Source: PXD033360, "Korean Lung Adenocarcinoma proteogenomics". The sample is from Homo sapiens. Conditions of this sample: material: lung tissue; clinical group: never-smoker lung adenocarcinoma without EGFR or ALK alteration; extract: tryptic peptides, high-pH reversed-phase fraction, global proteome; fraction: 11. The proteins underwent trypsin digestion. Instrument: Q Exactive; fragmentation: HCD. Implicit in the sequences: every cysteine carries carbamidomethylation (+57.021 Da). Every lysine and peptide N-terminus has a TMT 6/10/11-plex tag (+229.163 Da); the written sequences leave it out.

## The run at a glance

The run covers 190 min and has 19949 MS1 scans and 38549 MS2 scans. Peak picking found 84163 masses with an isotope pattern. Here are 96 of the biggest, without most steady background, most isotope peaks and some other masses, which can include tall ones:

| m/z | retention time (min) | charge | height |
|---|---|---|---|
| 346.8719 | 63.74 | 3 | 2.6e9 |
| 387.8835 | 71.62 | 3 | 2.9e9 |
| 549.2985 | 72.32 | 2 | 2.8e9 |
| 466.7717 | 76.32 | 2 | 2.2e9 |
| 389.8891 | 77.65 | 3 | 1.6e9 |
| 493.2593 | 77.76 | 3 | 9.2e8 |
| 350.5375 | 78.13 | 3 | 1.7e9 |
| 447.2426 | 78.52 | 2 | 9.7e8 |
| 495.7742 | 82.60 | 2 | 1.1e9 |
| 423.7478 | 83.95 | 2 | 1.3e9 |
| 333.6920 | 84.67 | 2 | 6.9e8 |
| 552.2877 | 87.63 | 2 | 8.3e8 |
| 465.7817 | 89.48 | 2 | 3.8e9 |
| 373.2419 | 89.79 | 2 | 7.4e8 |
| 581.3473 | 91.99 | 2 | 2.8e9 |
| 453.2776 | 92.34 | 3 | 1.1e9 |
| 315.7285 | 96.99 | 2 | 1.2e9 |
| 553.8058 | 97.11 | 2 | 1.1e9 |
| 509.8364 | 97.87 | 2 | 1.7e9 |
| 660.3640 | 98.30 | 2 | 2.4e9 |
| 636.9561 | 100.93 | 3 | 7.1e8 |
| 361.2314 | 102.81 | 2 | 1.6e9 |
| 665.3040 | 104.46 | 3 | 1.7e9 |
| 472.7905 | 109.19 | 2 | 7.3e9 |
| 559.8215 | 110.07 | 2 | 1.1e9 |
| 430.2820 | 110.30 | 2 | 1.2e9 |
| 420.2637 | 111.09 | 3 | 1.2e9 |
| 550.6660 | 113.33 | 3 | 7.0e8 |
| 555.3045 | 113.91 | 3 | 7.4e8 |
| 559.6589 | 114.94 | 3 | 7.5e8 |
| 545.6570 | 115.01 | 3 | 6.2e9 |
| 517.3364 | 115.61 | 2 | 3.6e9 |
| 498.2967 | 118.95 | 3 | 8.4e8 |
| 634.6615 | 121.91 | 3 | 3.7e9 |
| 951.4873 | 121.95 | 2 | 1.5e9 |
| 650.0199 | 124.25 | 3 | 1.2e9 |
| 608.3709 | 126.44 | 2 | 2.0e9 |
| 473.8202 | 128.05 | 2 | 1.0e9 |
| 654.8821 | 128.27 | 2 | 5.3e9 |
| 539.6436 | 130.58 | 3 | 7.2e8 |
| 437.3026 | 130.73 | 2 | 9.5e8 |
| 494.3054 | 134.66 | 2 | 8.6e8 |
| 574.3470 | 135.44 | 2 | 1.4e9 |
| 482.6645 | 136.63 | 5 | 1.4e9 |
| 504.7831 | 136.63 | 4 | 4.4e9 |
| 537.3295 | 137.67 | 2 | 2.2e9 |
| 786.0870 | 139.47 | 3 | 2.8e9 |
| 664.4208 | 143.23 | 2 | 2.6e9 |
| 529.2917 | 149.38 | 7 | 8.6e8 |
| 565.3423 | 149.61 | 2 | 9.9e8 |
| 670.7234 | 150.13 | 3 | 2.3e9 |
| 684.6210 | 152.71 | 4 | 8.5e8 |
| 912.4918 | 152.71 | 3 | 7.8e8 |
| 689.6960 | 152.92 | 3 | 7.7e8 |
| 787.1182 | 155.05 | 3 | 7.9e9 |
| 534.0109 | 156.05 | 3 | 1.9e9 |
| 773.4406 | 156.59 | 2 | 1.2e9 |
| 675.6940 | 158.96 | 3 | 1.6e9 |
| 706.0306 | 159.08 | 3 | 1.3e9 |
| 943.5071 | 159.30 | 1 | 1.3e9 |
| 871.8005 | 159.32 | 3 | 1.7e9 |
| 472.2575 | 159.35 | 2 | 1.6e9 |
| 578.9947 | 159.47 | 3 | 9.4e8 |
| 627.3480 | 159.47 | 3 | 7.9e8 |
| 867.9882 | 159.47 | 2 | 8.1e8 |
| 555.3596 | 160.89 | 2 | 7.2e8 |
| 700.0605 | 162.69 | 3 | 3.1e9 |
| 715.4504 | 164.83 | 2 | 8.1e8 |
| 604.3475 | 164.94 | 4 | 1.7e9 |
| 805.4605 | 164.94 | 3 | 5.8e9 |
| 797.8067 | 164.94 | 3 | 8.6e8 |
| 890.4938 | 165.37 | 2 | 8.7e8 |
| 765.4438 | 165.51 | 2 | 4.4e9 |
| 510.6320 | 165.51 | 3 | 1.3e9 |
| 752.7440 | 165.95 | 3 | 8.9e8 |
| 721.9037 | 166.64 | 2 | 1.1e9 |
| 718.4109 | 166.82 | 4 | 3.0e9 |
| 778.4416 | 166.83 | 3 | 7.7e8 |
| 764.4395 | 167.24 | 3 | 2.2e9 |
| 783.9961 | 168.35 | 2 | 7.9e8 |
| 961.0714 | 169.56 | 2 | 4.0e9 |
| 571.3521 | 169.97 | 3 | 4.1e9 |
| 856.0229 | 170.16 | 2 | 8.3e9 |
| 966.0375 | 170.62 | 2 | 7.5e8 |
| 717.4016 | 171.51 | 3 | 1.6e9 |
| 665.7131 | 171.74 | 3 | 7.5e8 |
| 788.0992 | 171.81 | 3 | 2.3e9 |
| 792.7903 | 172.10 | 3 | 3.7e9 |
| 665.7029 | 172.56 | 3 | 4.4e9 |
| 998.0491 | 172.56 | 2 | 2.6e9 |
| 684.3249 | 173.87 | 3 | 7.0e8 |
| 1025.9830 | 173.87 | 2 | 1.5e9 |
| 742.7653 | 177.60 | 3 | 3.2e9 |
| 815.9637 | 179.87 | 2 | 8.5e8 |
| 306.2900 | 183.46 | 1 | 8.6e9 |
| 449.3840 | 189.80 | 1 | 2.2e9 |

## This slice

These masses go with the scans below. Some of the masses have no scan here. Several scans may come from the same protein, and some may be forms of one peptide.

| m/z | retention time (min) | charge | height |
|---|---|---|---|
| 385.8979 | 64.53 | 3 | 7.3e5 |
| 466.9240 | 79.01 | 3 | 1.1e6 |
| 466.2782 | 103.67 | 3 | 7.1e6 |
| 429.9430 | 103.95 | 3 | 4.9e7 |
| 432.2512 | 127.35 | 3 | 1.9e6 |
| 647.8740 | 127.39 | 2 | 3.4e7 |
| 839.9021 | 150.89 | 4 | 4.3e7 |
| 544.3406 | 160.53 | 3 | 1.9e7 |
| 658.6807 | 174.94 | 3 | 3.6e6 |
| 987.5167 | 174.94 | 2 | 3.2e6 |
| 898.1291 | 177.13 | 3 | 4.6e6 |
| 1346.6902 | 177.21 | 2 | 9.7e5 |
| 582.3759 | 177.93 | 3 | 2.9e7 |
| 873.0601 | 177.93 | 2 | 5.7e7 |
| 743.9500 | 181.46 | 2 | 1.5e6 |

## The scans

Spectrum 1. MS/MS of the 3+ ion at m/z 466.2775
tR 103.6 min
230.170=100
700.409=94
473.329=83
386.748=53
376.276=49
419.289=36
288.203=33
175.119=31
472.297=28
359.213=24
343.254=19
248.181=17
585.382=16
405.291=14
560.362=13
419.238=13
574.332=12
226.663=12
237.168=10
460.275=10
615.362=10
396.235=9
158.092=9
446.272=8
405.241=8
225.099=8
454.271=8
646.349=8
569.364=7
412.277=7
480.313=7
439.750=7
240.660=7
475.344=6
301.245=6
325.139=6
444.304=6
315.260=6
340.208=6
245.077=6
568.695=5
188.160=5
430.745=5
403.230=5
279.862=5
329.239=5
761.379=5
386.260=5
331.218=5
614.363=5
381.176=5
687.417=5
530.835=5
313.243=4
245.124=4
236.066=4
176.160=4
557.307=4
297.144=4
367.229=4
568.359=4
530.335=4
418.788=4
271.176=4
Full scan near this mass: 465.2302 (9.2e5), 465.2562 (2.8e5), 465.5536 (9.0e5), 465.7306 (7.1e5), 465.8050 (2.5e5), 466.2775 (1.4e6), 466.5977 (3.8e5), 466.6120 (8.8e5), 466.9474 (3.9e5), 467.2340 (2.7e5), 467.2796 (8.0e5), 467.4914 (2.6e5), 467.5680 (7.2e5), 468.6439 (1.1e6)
Peak annotations: tag ion at 230.17; y2²⁺ at 237.17; a1 at 331.22; y4-H2O²⁺ at 340.21; b1 at 359.21; y1 at 376.28; b5²⁺ at 419.24; a2 at 444.30; parent-H2O³⁺ at 460.28; b2 at 472.30; y2 at 473.33; y3 at 560.36; b3 at 585.38; b4 at 700.41
Assignment: ELIDHSPK
Match probability: 0.99

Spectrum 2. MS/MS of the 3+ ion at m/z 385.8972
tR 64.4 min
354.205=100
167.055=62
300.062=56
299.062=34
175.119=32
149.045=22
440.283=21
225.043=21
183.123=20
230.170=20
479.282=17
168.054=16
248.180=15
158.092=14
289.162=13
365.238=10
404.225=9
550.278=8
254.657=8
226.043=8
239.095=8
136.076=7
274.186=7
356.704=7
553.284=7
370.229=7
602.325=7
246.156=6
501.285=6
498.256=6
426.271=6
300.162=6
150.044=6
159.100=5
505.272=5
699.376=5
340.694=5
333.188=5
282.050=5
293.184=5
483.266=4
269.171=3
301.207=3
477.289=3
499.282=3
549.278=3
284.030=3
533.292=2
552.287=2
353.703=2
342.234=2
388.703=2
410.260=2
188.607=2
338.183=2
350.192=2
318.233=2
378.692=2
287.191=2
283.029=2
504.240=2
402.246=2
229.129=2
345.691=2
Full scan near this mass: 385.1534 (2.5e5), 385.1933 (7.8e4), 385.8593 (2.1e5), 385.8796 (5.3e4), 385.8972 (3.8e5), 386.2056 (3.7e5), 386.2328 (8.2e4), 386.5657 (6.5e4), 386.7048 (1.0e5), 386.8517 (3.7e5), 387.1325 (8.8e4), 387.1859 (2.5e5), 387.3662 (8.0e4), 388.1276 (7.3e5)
Peak annotations: y1-NH3 at 158.09; y1 at 175.12; tag ion at 230.17; b3-NH3²⁺ at 269.17; b1 at 301.21; y3 at 333.19; y7²⁺ at 350.19; y4 at 404.23; b2-NH3 at 440.28; y5 at 505.27; y6 at 602.33; y7 at 699.38
Assignment: ARPPTAGTR
Match probability: 0.99

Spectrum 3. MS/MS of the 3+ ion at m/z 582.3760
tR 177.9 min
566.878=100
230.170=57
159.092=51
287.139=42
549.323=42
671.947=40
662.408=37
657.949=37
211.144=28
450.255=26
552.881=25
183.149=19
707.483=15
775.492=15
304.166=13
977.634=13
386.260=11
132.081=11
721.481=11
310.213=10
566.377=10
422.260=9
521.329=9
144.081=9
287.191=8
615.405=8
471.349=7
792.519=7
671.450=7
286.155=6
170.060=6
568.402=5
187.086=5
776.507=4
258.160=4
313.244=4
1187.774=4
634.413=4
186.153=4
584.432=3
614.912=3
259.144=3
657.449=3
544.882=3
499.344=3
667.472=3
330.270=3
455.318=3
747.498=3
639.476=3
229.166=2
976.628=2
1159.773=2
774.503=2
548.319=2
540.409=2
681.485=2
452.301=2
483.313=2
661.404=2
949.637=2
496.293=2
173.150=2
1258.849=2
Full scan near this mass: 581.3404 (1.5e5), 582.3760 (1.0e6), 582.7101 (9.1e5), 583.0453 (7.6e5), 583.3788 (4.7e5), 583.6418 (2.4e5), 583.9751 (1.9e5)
Peak annotations: immonium W at 159.09; int. PL-CO at 183.15; int. PL at 211.14; tag ion at 230.17; y2-H2O at 286.16; b1 at 287.19; y2 at 304.17; int. PLV at 310.21; a2 at 422.26; b2 at 450.26; int. KP at 455.32; int. IK at 471.35; int. PLVW at 496.29; a3 at 521.33; b3 at 549.32; b6²⁺ at 566.88; int. IKP at 568.40; int. IIK at 584.43; b7²⁺ at 615.41; a4 at 634.41; b4 at 662.41; int. KPLV at 667.47; b8²⁺ at 671.95; int. IIKP at 681.49; b9²⁺ at 721.48; a5 at 747.50; b5 at 775.49
Assignment: GYVIIKPLVWV
Match probability: 0.99

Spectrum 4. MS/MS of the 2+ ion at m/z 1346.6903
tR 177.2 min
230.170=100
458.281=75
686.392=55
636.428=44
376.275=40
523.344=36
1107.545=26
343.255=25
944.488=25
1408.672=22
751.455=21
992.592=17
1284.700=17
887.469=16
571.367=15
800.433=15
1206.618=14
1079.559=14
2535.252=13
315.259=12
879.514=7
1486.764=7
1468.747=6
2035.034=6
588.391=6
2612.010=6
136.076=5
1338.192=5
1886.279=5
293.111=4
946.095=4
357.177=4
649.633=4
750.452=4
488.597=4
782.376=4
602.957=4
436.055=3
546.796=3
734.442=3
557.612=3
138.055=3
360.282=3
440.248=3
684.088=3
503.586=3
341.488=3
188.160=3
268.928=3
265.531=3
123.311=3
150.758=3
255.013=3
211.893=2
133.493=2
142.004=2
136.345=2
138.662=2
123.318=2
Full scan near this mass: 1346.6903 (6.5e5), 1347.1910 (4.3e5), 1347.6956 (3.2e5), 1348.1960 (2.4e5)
Peak annotations: immonium Y at 136.08; tag ion at 230.17; int. YE at 293.11; a1 at 315.26; b1 at 343.26; int. LQD at 357.18; y1 at 376.28; b2 at 458.28; y2 at 523.34; b3 at 571.37; y3 at 636.43; b4 at 686.39; y4 at 751.46; b5 at 800.43; y5 at 879.51; b6 at 887.47; b7 at 944.49; y6 at 992.59; a8 at 1079.56; b8 at 1107.55; b9 at 1206.62; y8 at 1284.70; b11 at 1408.67; y10-H2O at 1468.75; y10 at 1486.76
Assignment: IDIDNSGYVSDYELQDLFK
Match probability: 0.99

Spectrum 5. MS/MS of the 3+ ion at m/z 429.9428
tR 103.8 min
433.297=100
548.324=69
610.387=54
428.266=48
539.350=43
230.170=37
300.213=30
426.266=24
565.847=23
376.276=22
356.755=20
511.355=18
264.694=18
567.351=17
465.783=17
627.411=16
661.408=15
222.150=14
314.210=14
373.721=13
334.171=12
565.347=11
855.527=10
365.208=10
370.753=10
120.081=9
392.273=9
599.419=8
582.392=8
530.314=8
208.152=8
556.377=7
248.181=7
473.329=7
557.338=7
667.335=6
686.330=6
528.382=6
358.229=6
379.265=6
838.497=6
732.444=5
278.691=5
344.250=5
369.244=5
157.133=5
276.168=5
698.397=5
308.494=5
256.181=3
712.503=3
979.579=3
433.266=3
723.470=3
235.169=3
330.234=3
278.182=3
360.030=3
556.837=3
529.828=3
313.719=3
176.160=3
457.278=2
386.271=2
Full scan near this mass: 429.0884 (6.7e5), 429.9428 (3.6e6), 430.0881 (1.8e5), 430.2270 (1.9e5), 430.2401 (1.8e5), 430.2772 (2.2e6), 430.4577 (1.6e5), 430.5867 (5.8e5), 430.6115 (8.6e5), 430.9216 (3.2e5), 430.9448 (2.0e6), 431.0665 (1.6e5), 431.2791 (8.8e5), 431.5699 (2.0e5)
Peak annotations: b2²⁺ at 222.15; tag ion at 230.17; b3²⁺ at 278.69; b4²⁺ at 314.21; b5²⁺ at 370.75; y1 at 376.28; b1 at 386.27; b2-NH3 at 426.27; b6²⁺ at 428.27; y2 at 433.30; a3 at 528.38; y3-H2O at 530.31; b3-NH3 at 539.35; y3 at 548.32; b3 at 556.38; a4 at 599.42; b4-NH3 at 610.39; b4 at 627.41; y4 at 661.41; b5-NH3 at 723.47; y5 at 732.44; b6-NH3 at 838.50; b6 at 855.53
Assignment: RGLALDGK
Match probability: 0.75
Other possibilities: RGIALDGK (prob. 0.20)
Leucine and isoleucine cannot be told apart here.

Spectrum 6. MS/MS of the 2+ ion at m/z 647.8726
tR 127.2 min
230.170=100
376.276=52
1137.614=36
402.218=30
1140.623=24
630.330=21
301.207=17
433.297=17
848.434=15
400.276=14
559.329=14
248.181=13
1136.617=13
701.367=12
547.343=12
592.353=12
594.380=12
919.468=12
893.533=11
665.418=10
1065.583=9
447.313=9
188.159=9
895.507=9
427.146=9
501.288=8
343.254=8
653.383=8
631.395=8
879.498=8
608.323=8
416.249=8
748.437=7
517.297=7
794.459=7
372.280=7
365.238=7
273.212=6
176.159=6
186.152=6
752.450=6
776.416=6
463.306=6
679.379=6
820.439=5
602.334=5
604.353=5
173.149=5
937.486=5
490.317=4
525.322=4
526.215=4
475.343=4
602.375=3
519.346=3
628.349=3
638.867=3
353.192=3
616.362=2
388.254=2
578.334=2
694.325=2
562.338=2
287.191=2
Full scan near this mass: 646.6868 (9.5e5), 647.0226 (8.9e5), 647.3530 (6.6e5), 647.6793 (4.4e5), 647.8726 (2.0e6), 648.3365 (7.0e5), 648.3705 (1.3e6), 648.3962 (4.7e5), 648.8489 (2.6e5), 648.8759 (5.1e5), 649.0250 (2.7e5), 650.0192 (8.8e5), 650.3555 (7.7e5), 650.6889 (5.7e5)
Peak annotations: tag ion at 230.17; b1 at 287.19; y1 at 376.28; b2 at 402.22; y2 at 447.31; b3 at 501.29; y3 at 594.38; a4 at 602.33; b4 at 630.33; parent-H2O²⁺ at 638.87; y4 at 665.42; b5 at 701.37; y5 at 794.46; a6 at 820.44; b6 at 848.43; y6 at 893.53; b7 at 919.47
Assignment: GDVEAFAK
Match probability: 0.99

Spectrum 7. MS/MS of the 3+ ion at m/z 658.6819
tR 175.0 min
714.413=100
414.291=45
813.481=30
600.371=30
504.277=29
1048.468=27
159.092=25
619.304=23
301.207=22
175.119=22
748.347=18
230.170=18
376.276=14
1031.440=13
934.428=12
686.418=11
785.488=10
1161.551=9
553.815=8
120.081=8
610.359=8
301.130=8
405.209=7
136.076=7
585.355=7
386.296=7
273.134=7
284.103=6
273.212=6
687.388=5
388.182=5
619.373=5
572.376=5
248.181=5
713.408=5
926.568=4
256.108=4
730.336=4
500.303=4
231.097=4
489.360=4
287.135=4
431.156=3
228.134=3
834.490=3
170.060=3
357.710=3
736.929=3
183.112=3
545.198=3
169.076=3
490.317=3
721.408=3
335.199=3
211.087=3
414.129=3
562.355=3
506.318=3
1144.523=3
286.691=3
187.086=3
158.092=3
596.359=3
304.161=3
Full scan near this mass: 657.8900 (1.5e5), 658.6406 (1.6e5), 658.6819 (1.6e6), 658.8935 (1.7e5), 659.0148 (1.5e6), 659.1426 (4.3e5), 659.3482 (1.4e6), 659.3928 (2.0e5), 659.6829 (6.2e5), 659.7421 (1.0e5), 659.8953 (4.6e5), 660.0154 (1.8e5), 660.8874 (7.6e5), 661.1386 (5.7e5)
Peak annotations: y1-NH3 at 158.09; immonium W at 159.09; y1 at 175.12; int. IN at 228.13; tag ion at 230.17; int. TE at 231.10; int. WN-CO at 273.13; a1 at 273.21; y2-NH3 at 287.14; int. WN at 301.13; b1 at 301.21; y2 at 304.16; a2 at 386.30; y3-NH3 at 388.18; y3 at 405.21; b2 at 414.29; int. WEN[Deamidated] at 431.16; y4 at 504.28; int. NWEN[Deamidated] at 545.20; a3 at 572.38; b3 at 600.37; y5 at 619.30; a4 at 686.42; b4 at 714.41; y6-H2O at 730.34; y6 at 748.35; a5 at 785.49; b5 at 813.48; b6 at 926.57; y7 at 934.43; y8-NH3 at 1031.44; y8 at 1048.47; y9-NH3 at 1144.52; y9 at 1161.55
Assignment: AIWNVINWEN[Deamidated]VTER
Match probability: 0.99

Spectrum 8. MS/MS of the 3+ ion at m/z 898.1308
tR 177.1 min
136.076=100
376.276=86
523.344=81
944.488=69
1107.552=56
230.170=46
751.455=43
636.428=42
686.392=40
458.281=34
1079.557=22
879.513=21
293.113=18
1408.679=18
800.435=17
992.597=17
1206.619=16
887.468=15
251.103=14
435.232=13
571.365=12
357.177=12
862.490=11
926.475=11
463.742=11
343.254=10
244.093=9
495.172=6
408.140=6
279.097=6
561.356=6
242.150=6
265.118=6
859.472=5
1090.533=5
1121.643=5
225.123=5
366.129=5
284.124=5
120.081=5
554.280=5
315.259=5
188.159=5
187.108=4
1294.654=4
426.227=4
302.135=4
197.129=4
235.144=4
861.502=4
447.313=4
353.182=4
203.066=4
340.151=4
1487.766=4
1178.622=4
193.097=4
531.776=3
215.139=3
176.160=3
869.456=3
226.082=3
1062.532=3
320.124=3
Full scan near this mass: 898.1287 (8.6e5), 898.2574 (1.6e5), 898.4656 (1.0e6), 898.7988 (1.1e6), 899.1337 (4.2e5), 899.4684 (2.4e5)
The same neutral mass as scan 4, in a different charge state and at about the same time. The peaks in common include that scan's b9, b11, y1, y2, y3, y4, y5 and y6.
Peak annotations: immonium F at 120.08; immonium Y at 136.08; int. VS at 187.11; int. SD at 203.07; tag ion at 230.17; int. LQ at 242.15; int. QD at 244.09; int. DY-CO at 251.10; int. YE-CO at 265.12; int. DY at 279.10; int. VSD-H2O at 284.12; int. YE at 293.11; int. VSD at 302.14; a1 at 315.26; b1 at 343.25; int. LQD at 357.18; int. SDY at 366.13; y1 at 376.28; int. DYE at 408.14; b2 at 458.28; int. SDYE at 495.17; y2 at 523.34; b3 at 571.37; y3 at 636.43; b4 at 686.39; y4 at 751.46; b5 at 800.44; a6 at 859.47; y5-H2O at 861.50; y5-NH3 at 862.49; b6-H2O at 869.46; y5 at 879.51; b6 at 887.47; b7-H2O at 926.48; b7 at 944.49; y6 at 992.60; a8 at 1079.56; b8-NH3 at 1090.53; b8 at 1107.55; y7 at 1121.64; a9 at 1178.62; b9 at 1206.62; b11 at 1408.68
Assignment: IDIDNSGYVSDYELQDLFK
Match probability: 0.99

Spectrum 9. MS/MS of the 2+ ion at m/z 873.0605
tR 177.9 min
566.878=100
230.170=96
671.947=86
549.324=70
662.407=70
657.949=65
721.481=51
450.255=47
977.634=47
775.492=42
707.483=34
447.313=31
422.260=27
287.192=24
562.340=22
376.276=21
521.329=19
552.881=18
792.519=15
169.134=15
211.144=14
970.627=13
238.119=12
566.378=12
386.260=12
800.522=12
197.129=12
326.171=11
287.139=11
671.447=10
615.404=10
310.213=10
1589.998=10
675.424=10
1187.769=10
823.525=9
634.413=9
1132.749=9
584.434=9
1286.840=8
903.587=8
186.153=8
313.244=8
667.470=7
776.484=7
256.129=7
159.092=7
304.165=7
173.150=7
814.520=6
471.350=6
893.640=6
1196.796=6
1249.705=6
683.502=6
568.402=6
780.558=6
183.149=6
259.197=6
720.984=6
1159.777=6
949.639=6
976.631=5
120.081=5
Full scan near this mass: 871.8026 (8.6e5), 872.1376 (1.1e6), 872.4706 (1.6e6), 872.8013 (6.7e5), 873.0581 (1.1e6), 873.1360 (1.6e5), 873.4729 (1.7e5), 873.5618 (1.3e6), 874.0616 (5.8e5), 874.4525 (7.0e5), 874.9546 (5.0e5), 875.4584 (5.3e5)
Same neutral mass as scan 3, in a different charge state and at about the same time. Recurring here: that scan's b3, b4, b5, b6²⁺, b7²⁺, b8²⁺, b9²⁺ and y2.
Peak annotations: immonium W at 159.09; int. PL-CO at 183.15; int. PL at 211.14; tag ion at 230.17; a1 at 259.20; b1 at 287.19; y2 at 304.17; int. PLV at 310.21; a2 at 422.26; b2 at 450.26; int. IK at 471.35; a3 at 521.33; b3 at 549.32; b6²⁺ at 566.88; int. IKP at 568.40; int. IIK at 584.43; b7²⁺ at 615.40; a4 at 634.41; b4 at 662.41; int. KPLV at 667.47; b8²⁺ at 671.95; int. VIIK at 683.50; b9²⁺ at 721.48; b5 at 775.49; b10²⁺ at 814.52; y6 at 970.63; b6 at 1132.75; y8 at 1196.80
Assignment: GYVIIKPLVWV
Match probability: 0.99

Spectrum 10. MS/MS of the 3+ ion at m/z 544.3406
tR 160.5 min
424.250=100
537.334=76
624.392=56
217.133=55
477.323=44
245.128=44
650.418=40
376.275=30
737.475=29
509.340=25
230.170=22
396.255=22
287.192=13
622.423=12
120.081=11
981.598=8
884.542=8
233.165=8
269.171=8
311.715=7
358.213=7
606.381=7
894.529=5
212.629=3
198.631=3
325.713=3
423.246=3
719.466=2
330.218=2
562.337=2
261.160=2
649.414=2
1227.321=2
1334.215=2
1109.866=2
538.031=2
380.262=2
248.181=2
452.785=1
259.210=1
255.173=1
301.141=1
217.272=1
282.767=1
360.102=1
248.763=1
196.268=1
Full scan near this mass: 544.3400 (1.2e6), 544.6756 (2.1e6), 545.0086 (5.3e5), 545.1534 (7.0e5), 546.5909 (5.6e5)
Peak annotations: immonium F at 120.08; b2²⁺ at 212.63; int. PF-CO at 217.13; tag ion at 230.17; int. FI-CO at 233.17; int. PF at 245.13; int. FI at 261.16; b3²⁺ at 269.17; b1 at 287.19; b4²⁺ at 325.71; int. IPF at 358.21; y1 at 376.28; a2 at 396.26; b2 at 424.25; y2 at 477.32; a3 at 509.34; b3 at 537.33; y3-H2O at 606.38; a4 at 622.42; y3 at 624.39; b4 at 650.42; y4-H2O at 719.47; y4 at 737.48; y5 at 884.54; y6 at 981.60
Assignment: GHLIPFIFTK
Match probability: 0.99

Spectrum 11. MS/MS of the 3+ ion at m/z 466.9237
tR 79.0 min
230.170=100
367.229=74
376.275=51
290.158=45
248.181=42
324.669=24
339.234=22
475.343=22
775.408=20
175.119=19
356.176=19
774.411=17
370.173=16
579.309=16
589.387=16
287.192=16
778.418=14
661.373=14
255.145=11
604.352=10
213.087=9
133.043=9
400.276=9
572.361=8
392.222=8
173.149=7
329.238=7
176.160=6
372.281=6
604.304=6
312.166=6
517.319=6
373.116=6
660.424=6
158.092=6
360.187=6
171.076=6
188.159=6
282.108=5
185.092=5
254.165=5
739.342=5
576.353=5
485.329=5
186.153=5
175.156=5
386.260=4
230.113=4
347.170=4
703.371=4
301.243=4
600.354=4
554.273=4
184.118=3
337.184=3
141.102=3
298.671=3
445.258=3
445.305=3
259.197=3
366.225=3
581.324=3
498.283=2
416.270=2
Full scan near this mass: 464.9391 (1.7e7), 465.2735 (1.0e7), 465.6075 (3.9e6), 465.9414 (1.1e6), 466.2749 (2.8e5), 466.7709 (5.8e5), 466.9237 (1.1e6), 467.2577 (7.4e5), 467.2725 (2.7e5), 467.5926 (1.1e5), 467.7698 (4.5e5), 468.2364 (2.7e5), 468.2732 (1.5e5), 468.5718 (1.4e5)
Peak annotations: immonium C(cam) at 133.04; b1²⁺ at 184.12; tag ion at 230.17; b3²⁺ at 290.16; a1 at 339.23; b1 at 367.23; b4²⁺ at 370.17; int. PDC at 373.12; y1 at 376.28; y2 at 475.34; y3-NH3 at 572.36; b3 at 579.31; y3 at 589.39; y4 at 660.42; b4 at 739.34
Assignment: HPDCANVK
Match probability: 0.99

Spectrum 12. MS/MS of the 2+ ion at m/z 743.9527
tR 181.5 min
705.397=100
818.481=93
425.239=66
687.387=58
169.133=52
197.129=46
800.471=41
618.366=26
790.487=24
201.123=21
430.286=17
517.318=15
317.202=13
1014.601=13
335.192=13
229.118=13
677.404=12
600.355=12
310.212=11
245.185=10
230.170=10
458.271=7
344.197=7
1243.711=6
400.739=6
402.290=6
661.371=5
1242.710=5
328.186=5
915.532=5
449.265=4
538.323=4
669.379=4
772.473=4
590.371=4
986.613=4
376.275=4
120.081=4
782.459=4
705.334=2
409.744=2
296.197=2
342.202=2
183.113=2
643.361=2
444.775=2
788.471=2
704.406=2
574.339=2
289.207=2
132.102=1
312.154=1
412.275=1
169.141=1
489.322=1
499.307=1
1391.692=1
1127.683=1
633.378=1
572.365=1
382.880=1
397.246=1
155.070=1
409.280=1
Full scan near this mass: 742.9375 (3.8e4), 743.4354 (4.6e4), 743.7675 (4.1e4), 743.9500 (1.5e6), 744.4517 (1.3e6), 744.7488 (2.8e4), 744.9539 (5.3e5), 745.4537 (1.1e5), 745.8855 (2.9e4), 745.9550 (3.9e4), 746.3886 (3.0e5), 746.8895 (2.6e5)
Peak annotations: y1 at 132.10; int. PV-CO at 169.13; int. IS-H2O at 183.11; int. PV at 197.13; int. IS at 201.12; int. LD at 229.12; tag ion at 230.17; y2 at 245.19; a1 at 289.21; int. LPV at 310.21; b1 at 317.20; int. VLD at 328.19; y3-H2O at 342.20; int. SLPV at 397.25; a2 at 402.29; b2-H2O at 412.28; int. PVLD at 425.24; b2 at 430.29; a3 at 489.32; b3-H2O at 499.31; b3 at 517.32; int. PVLDL at 538.32; y5 at 572.37; a4 at 590.37; b4-H2O at 600.36; b4 at 618.37; a5 at 677.40; b5-H2O at 687.39; b5 at 705.40; a6 at 790.49; b6-H2O at 800.47; b6 at 818.48; b7 at 915.53; a8 at 986.61; b8 at 1014.60; b9 at 1127.68; b10 at 1242.71; b10 isotope at 1243.71
Assignment: SISTSLPVLDLI
Match probability: 0.99

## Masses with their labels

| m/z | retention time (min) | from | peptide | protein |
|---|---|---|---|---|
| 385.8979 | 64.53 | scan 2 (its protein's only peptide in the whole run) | ARPPTAGTR | PRSS57 (rests on one peptide) |
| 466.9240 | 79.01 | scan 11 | HPDCANVK | TRIP12 |
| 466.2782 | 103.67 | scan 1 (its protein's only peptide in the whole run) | ELIDHSPK | NDUFB5 (rests on one peptide) |
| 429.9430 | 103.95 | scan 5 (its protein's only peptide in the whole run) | RGLALDGK (I or L uncertain) | ARRB2 (or a close relative) (rests on one peptide) |
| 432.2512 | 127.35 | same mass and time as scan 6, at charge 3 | GDVEAFAK | ADRM1 |
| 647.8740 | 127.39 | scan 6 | GDVEAFAK | ADRM1 |
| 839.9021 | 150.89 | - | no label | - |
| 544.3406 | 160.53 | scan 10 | GHLIPFIFTK | WARS1 |
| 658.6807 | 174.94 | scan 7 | AIWNVINWEN[Deamidated]VTER | SOD2 |
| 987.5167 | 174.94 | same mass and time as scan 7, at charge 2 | AIWNVINWEN[Deamidated]VTER | SOD2 |
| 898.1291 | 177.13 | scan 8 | IDIDNSGYVSDYELQDLFK | PLS1 |
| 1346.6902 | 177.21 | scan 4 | IDIDNSGYVSDYELQDLFK | PLS1 |
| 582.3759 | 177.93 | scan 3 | GYVIIKPLVWV | APCS |
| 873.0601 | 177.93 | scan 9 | GYVIIKPLVWV | APCS |
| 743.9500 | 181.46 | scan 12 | SISTSLPVLDLI | PLS1 |

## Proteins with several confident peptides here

- Scans 4, 8 and 12: 2 peptides of Plastin-1 (PLS1, Q14651). These scans cover residues 23-41 and 546-557 of its 629 residues.